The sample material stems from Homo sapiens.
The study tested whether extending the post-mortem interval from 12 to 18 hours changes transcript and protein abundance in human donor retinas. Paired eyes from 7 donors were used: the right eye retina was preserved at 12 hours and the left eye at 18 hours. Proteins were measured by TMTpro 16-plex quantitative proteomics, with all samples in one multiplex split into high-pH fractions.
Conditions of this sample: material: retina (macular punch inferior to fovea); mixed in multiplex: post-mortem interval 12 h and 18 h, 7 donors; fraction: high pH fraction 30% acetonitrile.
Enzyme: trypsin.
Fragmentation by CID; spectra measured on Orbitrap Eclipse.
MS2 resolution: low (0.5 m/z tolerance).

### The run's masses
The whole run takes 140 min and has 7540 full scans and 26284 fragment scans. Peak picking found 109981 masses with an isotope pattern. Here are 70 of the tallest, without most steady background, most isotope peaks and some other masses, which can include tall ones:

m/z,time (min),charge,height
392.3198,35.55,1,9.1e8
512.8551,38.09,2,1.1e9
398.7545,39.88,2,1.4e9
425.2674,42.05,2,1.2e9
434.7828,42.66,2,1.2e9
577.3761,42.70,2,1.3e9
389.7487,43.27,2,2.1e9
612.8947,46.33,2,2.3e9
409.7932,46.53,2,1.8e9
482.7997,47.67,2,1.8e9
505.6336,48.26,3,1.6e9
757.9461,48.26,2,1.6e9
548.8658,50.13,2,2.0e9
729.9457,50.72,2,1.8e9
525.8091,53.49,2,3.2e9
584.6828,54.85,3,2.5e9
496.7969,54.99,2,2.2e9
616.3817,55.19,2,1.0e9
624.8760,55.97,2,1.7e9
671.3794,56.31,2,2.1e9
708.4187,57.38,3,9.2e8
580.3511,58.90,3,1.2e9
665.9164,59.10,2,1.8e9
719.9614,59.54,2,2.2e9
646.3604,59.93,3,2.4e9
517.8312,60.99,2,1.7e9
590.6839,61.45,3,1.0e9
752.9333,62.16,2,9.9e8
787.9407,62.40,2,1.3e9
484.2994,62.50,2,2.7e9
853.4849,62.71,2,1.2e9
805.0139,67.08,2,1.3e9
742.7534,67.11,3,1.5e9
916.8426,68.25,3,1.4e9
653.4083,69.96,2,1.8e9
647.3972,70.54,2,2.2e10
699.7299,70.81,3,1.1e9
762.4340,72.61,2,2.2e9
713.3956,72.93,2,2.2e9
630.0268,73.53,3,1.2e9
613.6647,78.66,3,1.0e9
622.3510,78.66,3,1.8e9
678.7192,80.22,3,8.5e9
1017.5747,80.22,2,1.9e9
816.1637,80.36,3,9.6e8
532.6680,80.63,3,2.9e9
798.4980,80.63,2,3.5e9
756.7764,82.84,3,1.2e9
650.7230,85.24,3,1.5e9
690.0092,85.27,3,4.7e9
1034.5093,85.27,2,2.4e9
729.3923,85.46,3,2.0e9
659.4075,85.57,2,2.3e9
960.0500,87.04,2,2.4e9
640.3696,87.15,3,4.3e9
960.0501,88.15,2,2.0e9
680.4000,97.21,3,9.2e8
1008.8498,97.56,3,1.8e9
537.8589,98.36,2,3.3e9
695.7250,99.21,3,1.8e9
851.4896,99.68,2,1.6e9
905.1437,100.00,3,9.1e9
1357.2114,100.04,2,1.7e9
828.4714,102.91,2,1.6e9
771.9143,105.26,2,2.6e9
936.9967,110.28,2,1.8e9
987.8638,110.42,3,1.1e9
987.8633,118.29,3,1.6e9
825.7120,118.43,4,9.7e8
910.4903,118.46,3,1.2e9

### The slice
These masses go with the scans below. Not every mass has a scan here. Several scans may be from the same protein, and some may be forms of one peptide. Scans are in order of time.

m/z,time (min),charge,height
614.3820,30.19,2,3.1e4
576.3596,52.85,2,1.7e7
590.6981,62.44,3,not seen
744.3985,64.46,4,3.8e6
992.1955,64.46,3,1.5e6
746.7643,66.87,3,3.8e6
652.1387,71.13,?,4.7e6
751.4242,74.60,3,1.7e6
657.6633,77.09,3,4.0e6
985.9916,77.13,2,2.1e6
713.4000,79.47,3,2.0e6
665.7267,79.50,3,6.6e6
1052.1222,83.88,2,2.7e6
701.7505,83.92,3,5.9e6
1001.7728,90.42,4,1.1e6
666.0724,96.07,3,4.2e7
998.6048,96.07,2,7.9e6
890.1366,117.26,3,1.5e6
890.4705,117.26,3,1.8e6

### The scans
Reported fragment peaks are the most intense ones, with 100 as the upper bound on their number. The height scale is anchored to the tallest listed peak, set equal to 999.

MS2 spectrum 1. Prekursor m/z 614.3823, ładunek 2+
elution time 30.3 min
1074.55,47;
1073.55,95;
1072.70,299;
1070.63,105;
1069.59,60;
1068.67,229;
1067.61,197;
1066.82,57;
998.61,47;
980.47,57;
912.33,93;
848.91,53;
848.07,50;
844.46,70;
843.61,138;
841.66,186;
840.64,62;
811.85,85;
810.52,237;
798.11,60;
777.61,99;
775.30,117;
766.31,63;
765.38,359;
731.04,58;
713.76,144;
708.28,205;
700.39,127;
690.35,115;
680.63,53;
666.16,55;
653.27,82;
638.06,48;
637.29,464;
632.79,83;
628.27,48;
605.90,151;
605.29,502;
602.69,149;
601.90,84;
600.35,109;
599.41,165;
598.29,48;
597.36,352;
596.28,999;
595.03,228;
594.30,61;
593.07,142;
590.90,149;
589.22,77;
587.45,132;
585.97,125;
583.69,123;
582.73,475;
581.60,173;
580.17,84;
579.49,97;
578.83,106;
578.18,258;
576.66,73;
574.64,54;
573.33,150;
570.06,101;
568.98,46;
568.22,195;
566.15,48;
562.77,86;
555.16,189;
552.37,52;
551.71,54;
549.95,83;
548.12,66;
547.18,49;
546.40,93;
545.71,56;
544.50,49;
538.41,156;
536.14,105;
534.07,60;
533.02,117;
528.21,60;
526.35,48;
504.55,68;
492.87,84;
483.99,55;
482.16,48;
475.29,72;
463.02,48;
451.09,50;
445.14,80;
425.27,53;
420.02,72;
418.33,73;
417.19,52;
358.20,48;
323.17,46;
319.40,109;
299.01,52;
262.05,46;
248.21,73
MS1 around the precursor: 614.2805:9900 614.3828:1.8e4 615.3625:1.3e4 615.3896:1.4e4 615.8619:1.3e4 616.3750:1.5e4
Peptide matches: {"[TMTpro]-LGSAGSK[TMTpro]": "60%"}
Protein: Isoform 2 of Lipid droplet assembly factor 1 (LDAF1, Q96B96-2), if the peptide is right
Annotation: precursor-18^2 (605.29), y6 (810.52), y2 (538.41), b5 (690.35), b6 (777.61), b1 (418.33), b2 (475.29), b3-18 (544.50)

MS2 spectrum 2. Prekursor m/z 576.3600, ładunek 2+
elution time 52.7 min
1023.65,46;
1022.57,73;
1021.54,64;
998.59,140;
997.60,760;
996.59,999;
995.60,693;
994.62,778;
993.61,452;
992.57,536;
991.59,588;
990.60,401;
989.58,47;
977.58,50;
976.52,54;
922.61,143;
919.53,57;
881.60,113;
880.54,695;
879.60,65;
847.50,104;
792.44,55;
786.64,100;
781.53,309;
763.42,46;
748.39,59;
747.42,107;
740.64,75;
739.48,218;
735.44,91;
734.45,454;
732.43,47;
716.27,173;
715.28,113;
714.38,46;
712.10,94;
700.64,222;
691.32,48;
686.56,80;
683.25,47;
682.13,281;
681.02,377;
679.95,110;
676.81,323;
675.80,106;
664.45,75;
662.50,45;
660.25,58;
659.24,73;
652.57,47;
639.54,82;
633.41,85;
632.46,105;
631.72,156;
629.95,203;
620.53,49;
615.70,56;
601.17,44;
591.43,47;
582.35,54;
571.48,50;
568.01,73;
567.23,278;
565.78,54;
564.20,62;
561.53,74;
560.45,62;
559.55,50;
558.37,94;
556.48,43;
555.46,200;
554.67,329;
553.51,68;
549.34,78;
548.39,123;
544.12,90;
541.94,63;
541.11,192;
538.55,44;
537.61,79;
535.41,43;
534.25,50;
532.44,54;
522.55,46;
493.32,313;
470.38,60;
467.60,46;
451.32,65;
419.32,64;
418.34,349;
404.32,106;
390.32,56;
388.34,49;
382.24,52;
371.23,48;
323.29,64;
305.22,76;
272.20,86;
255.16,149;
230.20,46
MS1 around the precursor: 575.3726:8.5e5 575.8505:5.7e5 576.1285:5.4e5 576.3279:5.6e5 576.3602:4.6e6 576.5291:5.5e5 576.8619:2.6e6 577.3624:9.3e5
Peptide matches: {"[TMTpro]-LYTVVPR": "98%"}
Protein: Isoleucine--tRNA ligase, cytoplasmic (IARS1, P41252)
Annotation: b5 (880.54), y6 (734.45), b1 (418.34), b4 (781.53), precursor-18^2 (567.23), y2-17 (255.16), b5 M+1 (881.60), y6 M+1 (735.44), y2 (272.20), b3-18 (664.45), b1 M+1 (419.32), y4 (470.38), a1 (390.32), y5 (571.48), y3 (371.23), b4-18 (763.42)

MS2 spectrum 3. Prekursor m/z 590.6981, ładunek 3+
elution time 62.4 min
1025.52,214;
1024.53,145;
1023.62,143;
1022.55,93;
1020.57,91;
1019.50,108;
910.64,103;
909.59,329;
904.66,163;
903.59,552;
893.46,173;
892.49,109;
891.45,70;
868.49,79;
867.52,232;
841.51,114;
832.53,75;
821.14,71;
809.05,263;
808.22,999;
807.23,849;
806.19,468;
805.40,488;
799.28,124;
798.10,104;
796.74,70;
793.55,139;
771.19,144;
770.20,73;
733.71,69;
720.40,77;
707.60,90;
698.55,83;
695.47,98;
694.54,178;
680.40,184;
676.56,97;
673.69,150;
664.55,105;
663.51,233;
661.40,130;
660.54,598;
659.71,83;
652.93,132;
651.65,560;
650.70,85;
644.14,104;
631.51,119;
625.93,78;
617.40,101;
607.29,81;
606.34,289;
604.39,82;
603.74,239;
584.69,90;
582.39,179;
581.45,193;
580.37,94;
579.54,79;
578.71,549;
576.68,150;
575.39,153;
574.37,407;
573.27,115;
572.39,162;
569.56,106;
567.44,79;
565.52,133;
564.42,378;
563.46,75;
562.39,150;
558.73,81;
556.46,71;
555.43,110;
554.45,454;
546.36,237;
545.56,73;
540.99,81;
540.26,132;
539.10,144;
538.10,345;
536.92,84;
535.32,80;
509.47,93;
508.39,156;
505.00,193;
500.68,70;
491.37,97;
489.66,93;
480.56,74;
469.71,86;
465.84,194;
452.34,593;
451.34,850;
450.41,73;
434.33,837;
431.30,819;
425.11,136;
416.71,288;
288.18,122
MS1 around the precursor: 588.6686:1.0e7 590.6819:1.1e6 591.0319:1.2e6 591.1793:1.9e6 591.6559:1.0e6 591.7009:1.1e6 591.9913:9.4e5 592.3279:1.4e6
Peptide matches: {"[TMTpro]-IRDGDFVVLK[TMTpro]": "99%"}
Protein: tRNA (adenine(58)-N(1))-methyltransferase non-catalytic subunit TRM6 (TRMT6, Q9UJA5)
Annotation: y1 (451.34), y1-17 (434.33), b5^2 (431.30), b9^2 (660.54), b7^2 (554.45), b2 (574.37), y2 (564.42), y5 (909.59), y2-18 or a2 (546.36), y3 (663.51), b6^2 (505.00), b2 M+1 (575.39), y2 M+1 (565.52), y3 M+1 (664.55), y5 M+1 (910.64)

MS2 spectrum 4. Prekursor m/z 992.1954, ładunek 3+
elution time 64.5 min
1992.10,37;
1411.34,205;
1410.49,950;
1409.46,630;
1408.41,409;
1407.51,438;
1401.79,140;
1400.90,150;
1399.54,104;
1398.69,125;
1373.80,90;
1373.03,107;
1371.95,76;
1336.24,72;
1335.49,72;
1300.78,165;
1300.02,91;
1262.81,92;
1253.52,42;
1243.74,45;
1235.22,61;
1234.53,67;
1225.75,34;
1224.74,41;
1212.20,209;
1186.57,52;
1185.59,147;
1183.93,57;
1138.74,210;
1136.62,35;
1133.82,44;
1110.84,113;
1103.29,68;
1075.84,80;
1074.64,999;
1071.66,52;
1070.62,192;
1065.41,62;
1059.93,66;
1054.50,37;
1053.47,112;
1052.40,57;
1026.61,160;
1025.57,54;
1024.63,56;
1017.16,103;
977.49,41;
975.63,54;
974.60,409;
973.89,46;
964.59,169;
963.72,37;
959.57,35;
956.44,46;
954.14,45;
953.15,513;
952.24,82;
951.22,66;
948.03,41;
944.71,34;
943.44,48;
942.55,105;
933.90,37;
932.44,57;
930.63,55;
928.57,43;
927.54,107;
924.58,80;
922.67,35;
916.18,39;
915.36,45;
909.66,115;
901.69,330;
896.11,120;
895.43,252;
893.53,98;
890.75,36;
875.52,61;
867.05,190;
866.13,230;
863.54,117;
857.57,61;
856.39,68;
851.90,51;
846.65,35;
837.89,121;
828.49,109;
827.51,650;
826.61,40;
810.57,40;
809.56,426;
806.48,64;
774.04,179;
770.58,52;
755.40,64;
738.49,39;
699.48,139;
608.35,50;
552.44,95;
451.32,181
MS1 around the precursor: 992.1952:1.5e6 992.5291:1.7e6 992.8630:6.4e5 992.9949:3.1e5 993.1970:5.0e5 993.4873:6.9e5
Peptide matches: {"[TMTpro]-AMTFTAVSEK[TMTpro]DDQDGAFTK[TMTpro]": "99%"}
Protein: Bleomycin hydrolase (BLMH, Q13867)
Annotation: b14^2 (1074.64), y5 (827.51), b12^2 (953.15), b11^2 (895.43), b16^2 (1138.74), b17^2 (1212.20), y7 (1070.62), y1 (451.32), b7 (1026.61), y8 (1185.59), y3 (699.48), b10^2 (837.89), y15^2 (1110.84), b6 (927.54), y6 (942.55), b13^2 (1017.16), y2 (552.44), b18^2 (1262.81), y18^2 (1300.02), y6-18 (924.58), b15^2 (1103.29), b5 (856.39), b4 (755.40), y13^2 (1024.63), y8 M+1 (1186.57), y7 M+1 (1071.66), y4 (770.58), b3 (608.35), y6 M+1 (943.44), b6 M+1 (928.57), b9-18 (1224.74)

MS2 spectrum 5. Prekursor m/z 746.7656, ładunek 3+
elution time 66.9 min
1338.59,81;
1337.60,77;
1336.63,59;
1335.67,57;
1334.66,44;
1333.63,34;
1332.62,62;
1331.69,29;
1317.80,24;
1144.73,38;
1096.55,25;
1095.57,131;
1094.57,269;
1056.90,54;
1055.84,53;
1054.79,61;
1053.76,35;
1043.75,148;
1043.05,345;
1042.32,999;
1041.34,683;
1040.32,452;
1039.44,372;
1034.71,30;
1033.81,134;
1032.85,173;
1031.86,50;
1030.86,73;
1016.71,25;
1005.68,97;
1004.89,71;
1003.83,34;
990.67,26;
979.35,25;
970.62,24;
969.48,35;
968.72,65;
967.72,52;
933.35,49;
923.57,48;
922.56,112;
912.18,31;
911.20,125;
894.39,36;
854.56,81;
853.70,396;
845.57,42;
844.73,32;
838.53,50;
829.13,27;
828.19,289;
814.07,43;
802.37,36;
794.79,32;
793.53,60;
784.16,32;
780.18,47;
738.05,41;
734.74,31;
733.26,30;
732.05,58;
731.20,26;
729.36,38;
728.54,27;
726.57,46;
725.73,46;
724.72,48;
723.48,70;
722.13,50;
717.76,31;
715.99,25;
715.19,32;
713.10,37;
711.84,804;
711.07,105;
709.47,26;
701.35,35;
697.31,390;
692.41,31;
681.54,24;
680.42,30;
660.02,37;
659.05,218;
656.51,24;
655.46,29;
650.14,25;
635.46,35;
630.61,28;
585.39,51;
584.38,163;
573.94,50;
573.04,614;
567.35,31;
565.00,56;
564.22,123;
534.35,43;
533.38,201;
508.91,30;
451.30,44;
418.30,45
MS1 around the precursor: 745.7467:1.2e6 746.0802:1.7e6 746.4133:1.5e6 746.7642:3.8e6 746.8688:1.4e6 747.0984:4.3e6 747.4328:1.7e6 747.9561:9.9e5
Peptide matches: {"[TMTpro]-LDFLEGDQK[TMTpro]PLAQR": "99%"}
Protein: Probable rRNA-processing protein EBP2 (EBNA1BP2, Q99848)
Annotation: y7^2 (573.04), y12^2 (853.70), b9^2 (828.19), b7 (1094.57), y9^2 (659.05), b2 (533.38), b13^2 (1032.85), y5 (584.38), b7 M+1 (1095.57), y13^2 (911.20), b5 (922.56), b4 (793.53), y5 M+1 (585.39), b5 M+1 (923.57), b1 (418.30), b2 M+1 (534.35), y7 (1144.73), b3 (680.42), y6 (1016.71)

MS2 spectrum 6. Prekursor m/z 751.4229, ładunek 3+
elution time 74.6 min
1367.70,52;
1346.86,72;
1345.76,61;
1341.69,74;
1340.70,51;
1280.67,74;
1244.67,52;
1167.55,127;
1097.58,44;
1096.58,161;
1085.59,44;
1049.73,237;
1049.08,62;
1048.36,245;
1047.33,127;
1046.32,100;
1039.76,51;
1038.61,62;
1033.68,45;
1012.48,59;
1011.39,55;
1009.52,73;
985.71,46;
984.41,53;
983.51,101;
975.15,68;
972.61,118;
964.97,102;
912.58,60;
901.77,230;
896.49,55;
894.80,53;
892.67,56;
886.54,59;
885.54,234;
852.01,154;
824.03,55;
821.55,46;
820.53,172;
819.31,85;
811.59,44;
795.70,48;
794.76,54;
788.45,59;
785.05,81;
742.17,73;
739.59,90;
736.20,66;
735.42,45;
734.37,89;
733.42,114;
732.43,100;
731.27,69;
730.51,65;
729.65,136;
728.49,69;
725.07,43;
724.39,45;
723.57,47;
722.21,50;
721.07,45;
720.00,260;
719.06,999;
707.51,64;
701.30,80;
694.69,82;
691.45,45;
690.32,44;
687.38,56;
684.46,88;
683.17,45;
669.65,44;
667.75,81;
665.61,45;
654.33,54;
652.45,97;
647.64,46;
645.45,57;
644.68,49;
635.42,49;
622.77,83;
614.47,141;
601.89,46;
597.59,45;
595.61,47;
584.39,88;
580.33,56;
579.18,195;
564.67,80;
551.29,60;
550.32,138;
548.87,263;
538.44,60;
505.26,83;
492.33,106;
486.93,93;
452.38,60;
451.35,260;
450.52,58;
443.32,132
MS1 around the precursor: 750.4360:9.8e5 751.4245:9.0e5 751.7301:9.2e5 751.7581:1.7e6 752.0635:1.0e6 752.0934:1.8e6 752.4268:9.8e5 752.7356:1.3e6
Peptide matches: {"[TMTpro]-WYEEALAISPTHVK[TMTpro]": "99%"}
Protein: Tetratricopeptide repeat protein 7B (TTC7B, Q86TV6)
Annotation: y1 (451.35), y5 (885.54), b13^2 (901.77), y8^2 (579.18), b6 (1096.58), b12^2 (852.01), y2 (550.32), y5^2 (443.32), b7 (1167.55), y6 (972.61), b5 (983.51), y6^2 (486.93), b7^2 (584.39), b9^2 (684.46), b8 (1280.67), y2 M+1 (551.29), b4 (912.58), y1 M+1 (452.38), y5 M+1 (886.54), y4 (788.45), y3 (687.38), b2 (654.33), b5 M+1 (984.41), b9 (1367.70), y9^2 (635.42), b6 M+1 (1097.58), y7 (1085.59)

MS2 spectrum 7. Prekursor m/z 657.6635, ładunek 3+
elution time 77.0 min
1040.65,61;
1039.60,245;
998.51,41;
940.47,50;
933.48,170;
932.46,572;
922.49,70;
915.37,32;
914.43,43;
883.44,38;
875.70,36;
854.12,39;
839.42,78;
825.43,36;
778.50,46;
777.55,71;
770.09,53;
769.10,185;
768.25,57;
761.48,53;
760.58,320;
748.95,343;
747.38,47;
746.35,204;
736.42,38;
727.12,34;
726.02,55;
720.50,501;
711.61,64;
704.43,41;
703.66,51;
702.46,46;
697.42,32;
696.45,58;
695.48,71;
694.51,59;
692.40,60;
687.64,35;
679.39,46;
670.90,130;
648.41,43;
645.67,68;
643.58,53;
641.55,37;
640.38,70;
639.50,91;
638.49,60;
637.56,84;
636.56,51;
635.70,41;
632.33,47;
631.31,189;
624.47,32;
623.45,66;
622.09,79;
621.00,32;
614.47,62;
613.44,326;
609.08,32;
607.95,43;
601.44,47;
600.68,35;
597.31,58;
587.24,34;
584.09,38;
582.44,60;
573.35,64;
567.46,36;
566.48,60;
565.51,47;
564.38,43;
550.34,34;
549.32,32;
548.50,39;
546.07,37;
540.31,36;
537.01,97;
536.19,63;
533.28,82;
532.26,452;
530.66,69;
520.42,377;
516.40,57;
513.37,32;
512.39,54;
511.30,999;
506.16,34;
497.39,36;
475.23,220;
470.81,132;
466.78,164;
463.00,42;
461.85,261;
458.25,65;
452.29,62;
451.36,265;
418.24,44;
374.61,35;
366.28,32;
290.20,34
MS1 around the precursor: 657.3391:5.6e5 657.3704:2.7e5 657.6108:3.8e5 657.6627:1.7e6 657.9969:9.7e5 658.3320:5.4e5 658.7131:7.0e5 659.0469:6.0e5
Peptide matches: {"[TMTpro]-NIC[Carbamidomethyl]FTVWDVGGQDR": "99%"}
Protein: ADP-ribosylation factor 4 (ARF4, P18085)
Annotation: y8 (932.46), y12^2 or b9^2 (720.50), y5 (532.26), b6^2 (520.42), b10^2 (748.95), b7^2 (613.44), b6 (1039.60), y4 (475.23), y7 (746.35), y6 (631.31), y8 M+1 (933.48), y8^2 (466.78), b5^2 (470.81), b8^2 (670.90), y5 M+1 (533.28), b4 (839.42), b5-18 (922.49), b6 M+1 (1040.65), b3 (692.40), b5 (940.47), y7 M+1 (747.38), y6 M+1 (632.33), y3 (418.24), y2 (290.20)

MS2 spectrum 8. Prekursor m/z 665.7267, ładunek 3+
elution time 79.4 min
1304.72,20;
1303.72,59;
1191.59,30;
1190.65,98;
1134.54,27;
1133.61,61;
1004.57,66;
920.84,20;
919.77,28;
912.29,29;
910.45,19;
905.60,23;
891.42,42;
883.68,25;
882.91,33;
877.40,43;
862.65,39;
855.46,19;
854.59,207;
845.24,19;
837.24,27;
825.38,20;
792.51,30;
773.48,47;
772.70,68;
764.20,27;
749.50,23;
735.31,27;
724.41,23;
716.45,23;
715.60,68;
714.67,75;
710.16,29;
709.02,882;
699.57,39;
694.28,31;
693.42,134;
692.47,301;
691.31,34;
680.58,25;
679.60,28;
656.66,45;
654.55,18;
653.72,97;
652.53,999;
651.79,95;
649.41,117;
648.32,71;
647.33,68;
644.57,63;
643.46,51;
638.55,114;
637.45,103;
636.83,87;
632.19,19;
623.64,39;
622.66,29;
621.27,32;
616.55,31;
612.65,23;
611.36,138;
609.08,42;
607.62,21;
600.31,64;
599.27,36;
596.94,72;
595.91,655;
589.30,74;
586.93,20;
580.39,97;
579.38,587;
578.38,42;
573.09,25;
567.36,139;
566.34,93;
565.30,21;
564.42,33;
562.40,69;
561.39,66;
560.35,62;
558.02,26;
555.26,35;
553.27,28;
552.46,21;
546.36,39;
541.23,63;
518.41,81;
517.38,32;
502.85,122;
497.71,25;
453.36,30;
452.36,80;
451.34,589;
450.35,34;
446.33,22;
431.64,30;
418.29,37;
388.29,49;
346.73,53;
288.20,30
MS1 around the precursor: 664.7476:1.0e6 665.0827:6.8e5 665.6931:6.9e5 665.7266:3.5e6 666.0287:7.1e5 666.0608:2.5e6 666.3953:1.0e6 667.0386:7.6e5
Peptide matches: {"[TMTpro]-ITQEDIEGILQK[TMTpro]": "99%"}
Protein: Pseudouridylate synthase TRUB1 (TRUB1, Q8WWH5)
Annotation: b9^2 (652.53), b10^2 (709.02), b8^2 (595.91), y1 (451.34), y2 (579.38), y3 (692.47), b7^2 (567.36), y3 M+1 (693.42), b6^2 (502.85), b8 (1190.65), y2 M+1 (580.39), y1 M+1 (452.36), b3 (647.33), b6 (1004.57), b7 (1133.61), b9 (1303.72), b5 (891.42), y5 (862.65), b1 (418.29), b8 M+1 (1191.59), b7 M+1 (1134.54), b9 M+1 (1304.72)

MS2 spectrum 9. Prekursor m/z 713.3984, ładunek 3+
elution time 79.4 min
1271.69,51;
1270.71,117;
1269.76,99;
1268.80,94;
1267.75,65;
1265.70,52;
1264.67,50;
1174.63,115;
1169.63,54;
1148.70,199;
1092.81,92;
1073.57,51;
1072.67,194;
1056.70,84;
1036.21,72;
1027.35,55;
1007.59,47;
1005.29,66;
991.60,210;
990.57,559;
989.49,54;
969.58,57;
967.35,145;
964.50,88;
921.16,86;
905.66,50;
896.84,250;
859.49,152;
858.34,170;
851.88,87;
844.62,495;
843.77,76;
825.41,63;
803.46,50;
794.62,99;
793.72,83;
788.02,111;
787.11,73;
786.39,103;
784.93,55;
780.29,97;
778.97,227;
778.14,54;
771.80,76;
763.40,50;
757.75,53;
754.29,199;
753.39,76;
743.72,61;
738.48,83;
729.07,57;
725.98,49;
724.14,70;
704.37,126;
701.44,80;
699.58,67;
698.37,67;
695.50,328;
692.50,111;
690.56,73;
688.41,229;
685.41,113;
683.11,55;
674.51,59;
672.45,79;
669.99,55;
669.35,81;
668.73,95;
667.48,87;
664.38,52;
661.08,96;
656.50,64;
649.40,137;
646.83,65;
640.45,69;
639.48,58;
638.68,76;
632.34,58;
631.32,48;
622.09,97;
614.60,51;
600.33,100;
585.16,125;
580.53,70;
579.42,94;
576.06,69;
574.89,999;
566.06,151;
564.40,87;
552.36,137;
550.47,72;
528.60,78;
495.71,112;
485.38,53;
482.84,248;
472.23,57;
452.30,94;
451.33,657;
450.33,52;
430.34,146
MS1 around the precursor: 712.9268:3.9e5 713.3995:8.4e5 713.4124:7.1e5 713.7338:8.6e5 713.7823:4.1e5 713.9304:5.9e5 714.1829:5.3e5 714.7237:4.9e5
Peptide matches: {"[TMTpro]-LLAEAGMPSPEWTK[TMTpro]": "90%"}
Protein: Pseudouridylate synthase TRUB1 (TRUB1, Q8WWH5)
Annotation: y7^2 (574.89), y1 (451.33), b7 (990.57), b13^2 (844.62), y10-18^2 (695.50), y5^2 (482.84), b7 M+1 (991.60), y7 (1148.70), y2 (552.36), y10^2 (704.37), b9 (1174.63), b7^2 (495.71), y9^2 (668.73), y1 M+1 (452.30), y5 (964.50), y3 (738.48), y8^2 (640.45)

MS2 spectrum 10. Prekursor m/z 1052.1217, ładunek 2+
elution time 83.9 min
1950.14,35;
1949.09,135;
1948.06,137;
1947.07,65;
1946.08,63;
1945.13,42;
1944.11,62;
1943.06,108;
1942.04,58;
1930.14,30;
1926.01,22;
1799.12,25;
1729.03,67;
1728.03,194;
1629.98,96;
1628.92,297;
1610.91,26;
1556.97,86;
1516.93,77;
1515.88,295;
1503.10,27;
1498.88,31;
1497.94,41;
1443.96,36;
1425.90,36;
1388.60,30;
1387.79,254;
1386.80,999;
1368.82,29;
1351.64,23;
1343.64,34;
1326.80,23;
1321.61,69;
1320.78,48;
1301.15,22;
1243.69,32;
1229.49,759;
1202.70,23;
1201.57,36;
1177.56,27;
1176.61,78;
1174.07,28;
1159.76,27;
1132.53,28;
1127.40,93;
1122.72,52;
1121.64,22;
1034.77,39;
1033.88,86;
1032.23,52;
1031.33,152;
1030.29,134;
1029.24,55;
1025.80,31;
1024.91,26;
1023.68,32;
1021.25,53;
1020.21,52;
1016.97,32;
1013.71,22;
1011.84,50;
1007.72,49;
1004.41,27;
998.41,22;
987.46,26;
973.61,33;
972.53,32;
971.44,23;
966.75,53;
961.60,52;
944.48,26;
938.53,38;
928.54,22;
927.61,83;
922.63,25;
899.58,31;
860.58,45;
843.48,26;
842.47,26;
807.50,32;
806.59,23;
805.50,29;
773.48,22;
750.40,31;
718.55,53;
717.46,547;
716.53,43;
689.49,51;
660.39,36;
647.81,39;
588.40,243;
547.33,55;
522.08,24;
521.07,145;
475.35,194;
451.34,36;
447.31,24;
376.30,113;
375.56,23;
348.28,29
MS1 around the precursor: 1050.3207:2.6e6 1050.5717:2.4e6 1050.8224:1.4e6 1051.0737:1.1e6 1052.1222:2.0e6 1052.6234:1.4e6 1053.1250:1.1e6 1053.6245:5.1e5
Peptide matches: {"[TMTpro]-AVLEPIQSTSLIGTLTR": "99%"}
Protein: Protein phosphatase 1 regulatory subunit 21 (PPP1R21, Q6ZMI0)
Annotation: y13 (1386.80), b4 (717.46), y15 (1628.92), y14 (1515.88), y13 M+1 (1387.79), b3 (588.40), y16 (1728.03), b2 (475.35), b1 (376.30), y15 M+1 (1629.98), b12 (1556.97), b6 (927.61), y11 (1176.61), y14 M+1 (1516.93), y16 M+1 (1729.03), y5 (547.33), b4 M+1 (718.55), y9 (961.60), a4 (689.49), y8 (860.58), y14-18 (1497.94), y6 (660.39), b11-18 (1425.90), b11 (1443.96), b9 (1243.69), a6 (899.58), a1 (348.28), y13-18 (1368.82), y11 M+1 (1177.56), y8-17 (843.48), y8-18 (842.47), y9-17 (944.48), y15-18 (1610.91), a2 (447.31), y7 (773.48), b6 M+1 (928.54)

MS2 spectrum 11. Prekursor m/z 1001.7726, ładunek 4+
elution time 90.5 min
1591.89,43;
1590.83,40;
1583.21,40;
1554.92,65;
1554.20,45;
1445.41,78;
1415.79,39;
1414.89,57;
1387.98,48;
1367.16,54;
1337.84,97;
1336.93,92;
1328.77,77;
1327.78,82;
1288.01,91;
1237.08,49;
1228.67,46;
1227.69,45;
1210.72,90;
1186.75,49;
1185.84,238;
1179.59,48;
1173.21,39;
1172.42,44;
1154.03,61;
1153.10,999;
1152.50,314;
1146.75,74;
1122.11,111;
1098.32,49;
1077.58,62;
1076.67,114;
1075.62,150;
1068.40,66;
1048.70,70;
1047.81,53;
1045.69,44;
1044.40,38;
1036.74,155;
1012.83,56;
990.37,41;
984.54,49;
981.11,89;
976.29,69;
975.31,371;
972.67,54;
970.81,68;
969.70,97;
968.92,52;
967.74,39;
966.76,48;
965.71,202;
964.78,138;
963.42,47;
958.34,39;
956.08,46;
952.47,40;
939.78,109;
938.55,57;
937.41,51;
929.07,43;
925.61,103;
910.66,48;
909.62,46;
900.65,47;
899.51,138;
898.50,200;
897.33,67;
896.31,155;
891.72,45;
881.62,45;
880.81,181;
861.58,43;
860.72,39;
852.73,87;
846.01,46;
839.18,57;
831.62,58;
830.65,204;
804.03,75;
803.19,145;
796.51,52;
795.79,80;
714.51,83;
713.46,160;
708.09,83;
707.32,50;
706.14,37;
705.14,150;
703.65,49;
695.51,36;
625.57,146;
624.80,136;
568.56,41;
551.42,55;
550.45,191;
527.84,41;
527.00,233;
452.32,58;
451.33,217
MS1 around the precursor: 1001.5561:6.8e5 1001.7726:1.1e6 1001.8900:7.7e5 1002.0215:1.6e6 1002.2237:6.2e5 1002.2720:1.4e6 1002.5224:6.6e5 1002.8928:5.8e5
Peptide matches: {"[TMTpro]-K[TMTpro]DSLPVC[Carbamidomethyl]PVDASGC[Carbamidomethyl]FTTEVTDFAGQYVK[TMTpro]": "99%"}
Protein: Isoleucine--tRNA ligase, cytoplasmic (IARS1, P41252)
Annotation: b4^2 (527.00), y1 (451.33), y5 (898.50), y2 (550.45), y3 (713.46), b11^2 (896.31), b7^2 (705.14), b9^2 (803.19), y5 M+1 (899.51), b6^2 (624.80), y6 (969.70), b19^2 (1336.93), y3 M+1 (714.51), b19-18^2 (1327.78), y6 M+1 (970.81), y1 M+1 (452.32), y2 M+1 (551.42)

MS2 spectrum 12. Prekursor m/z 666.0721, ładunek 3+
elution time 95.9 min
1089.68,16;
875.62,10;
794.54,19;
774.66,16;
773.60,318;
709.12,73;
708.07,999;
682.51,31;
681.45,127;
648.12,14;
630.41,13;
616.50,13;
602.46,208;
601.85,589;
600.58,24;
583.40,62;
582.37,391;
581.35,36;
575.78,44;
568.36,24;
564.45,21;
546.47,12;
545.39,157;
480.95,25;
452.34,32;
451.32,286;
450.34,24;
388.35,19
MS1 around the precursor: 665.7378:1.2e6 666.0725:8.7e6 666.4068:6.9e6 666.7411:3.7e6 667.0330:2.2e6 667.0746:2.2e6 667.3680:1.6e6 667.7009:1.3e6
Peptide matches: {"[TMTpro]-ITVNEVELLVMK[TMTpro]": "99%"}
Protein: 26S proteasome non-ATPase regulatory subunit 13 (PSMD13, Q9UNM6)
Annotation: b10^2 (708.07), b8^2 (601.85), y2 (582.37), b11^2 (773.60), y1 (451.32), b7^2 (545.39), y3 (681.45), y2 M+1 (583.40), y1 M+1 (452.34), y3 M+1 (682.51), b6^2 (480.95), y7^2 (568.36), y2-18 (564.45), y4 (794.54), b7 (1089.68)

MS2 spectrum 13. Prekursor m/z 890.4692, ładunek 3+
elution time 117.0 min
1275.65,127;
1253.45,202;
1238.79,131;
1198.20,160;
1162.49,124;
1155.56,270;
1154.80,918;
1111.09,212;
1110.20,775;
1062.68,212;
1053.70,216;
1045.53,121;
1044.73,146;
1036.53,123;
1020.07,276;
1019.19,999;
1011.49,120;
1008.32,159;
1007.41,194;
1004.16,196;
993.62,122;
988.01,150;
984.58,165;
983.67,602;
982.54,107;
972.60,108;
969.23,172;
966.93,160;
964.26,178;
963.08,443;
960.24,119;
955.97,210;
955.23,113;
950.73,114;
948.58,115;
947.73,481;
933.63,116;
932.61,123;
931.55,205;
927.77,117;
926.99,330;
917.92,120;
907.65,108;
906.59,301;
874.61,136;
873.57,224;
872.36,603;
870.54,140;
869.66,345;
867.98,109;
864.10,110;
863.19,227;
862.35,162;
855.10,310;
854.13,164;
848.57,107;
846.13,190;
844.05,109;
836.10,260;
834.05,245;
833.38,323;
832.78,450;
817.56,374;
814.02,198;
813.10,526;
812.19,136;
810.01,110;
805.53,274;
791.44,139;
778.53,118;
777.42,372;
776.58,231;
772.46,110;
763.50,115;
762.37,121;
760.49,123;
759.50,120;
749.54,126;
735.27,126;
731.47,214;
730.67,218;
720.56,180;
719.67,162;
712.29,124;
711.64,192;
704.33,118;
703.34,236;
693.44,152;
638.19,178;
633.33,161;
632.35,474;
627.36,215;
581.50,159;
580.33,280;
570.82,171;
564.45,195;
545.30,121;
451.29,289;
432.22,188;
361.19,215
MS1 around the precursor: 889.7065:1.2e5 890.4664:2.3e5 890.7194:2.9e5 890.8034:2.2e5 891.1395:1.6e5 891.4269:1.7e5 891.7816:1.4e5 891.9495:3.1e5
Peptide matches: {"[TMTpro]-QESGNNEVIFMALDLASLASVR as its M+1 isotope": "90%"}
Protein: Dehydrogenase/reductase SDR family member 13 (DHRS13, Q6UX07)
Annotation: b16^2 (1019.19), b19^2 (1154.80), b15^2 (983.67), b12^2 (813.10), y6 (632.35), b11^2 (777.42), b13^2 (869.66), b14^2 (926.99), y7 (703.34), y3 (361.19), b17^2 (1062.68), y9 (931.55), y4 (432.22), y6 M+1 (633.33), b20^2 (1198.20), y10 (1044.73), b9 (1275.65), b8 (1162.49), y9 M+1 (932.61), y10 M+1 (1045.53), y5 (545.30), y7 M+1 (704.33), y16^2 (867.98)

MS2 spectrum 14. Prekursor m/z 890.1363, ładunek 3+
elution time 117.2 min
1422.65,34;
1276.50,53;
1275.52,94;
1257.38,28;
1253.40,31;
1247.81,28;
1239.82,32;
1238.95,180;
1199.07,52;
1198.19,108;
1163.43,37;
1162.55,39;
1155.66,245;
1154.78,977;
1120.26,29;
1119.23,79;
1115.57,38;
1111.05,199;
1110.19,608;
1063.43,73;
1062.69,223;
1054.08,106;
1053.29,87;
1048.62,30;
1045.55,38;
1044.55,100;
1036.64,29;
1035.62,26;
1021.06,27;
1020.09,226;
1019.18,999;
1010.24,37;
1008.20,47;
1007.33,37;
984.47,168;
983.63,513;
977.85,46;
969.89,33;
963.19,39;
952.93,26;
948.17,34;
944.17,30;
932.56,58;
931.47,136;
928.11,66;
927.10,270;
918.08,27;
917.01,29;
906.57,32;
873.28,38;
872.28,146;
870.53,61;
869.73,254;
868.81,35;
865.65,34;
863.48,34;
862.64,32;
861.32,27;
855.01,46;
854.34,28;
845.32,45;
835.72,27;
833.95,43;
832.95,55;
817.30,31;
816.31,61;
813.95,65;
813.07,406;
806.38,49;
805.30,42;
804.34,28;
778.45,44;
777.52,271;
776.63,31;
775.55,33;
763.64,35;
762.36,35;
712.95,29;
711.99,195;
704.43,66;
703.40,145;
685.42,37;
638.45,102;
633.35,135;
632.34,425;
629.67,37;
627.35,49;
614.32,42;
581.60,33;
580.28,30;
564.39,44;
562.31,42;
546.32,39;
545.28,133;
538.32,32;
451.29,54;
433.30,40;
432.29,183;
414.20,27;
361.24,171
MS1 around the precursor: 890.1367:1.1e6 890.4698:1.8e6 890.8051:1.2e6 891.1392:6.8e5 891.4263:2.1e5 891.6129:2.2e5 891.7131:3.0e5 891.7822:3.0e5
Peptide matches: {"[TMTpro]-QESGNNEVIFMALDLASLASVR": "99%"}
Protein: Dehydrogenase/reductase SDR family member 13 (DHRS13, Q6UX07)
Annotation: b16^2 (1019.18), b19^2 (1154.78), b18-18^2 (1110.19), b15^2 (983.63), y6 (632.34), b12^2 (813.07), b11^2 (777.52), b14^2 (927.10), b13^2 (869.73), b17^2 (1062.69), b10^2 (711.99), y4 (432.29), y3 (361.24), y7 (703.40), y9 (931.47), y6 M+1 (633.35), y5 (545.28), b20^2 (1198.19), y20^2 (1054.08), b9^2 (638.45), y10 (1044.55), b9 (1275.52), b7 (1063.43), y7 M+1 (704.43), y9 M+1 (932.56), b9 M+1 (1276.50), b2 (562.31), y6-18 (614.32), b8 (1162.55), y5 M+1 (546.32), y10 M+1 (1045.55), y11 (1115.57), y7-18 (685.42), b10 (1422.65), y4-18 (414.20)

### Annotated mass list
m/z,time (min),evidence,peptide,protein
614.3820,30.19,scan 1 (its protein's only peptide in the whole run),[TMTpro]-LGSAGSK[TMTpro] (uncertain),"LDAF1, if the peptide is right (rests on one peptide)"
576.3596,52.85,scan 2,[TMTpro]-LYTVVPR,IARS1
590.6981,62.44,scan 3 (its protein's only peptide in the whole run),[TMTpro]-IRDGDFVVLK[TMTpro],TRMT6 (rests on one peptide)
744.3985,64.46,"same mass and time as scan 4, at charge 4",[TMTpro]-AMTFTAVSEK[TMTpro]DDQDGAFTK[TMTpro],BLMH
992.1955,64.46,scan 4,[TMTpro]-AMTFTAVSEK[TMTpro]DDQDGAFTK[TMTpro],BLMH
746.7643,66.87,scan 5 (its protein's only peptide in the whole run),[TMTpro]-LDFLEGDQK[TMTpro]PLAQR,EBNA1BP2 (rests on one peptide)
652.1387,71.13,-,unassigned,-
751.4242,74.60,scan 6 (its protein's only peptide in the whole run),[TMTpro]-WYEEALAISPTHVK[TMTpro],TTC7B (rests on one peptide)
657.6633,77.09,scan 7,[TMTpro]-NIC[Carbamidomethyl]FTVWDVGGQDR,ARF4
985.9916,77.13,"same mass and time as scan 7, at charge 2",[TMTpro]-NIC[Carbamidomethyl]FTVWDVGGQDR,ARF4
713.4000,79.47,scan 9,[TMTpro]-LLAEAGMPSPEWTK[TMTpro],TRUB1
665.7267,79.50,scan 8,[TMTpro]-ITQEDIEGILQK[TMTpro],TRUB1
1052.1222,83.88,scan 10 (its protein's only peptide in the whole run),[TMTpro]-AVLEPIQSTSLIGTLTR,PPP1R21 (rests on one peptide)
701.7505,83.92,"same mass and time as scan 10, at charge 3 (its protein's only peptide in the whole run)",[TMTpro]-AVLEPIQSTSLIGTLTR,PPP1R21 (rests on one peptide)
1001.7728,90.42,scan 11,[TMTpro]-K[TMTpro]DSLPVC[Carbamidomethyl]PVDASGC[Carbamidomethyl]FTTEVTDFAGQYVK[TMTpro],IARS1
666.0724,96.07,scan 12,[TMTpro]-ITVNEVELLVMK[TMTpro],PSMD13
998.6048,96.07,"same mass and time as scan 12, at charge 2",[TMTpro]-ITVNEVELLVMK[TMTpro],PSMD13
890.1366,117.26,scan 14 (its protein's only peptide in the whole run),[TMTpro]-QESGNNEVIFMALDLASLASVR,DHRS13 (rests on one peptide)
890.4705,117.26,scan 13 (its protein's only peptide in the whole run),[TMTpro]-QESGNNEVIFMALDLASLASVR as its M+1 isotope,DHRS13 (rests on one peptide)

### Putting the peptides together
- Scans 2 and 11: 2 peptides of Isoleucine--tRNA ligase, cytoplasmic (IARS1, P41252). These scans cover residues 344-371 and 716-722 of its 1262 residues.
- Scans 8 and 9: 2 peptides of Pseudouridylate synthase TRUB1 (TRUB1, Q8WWH5). These scans cover residues 93-106 and 177-188 of its 349 residues.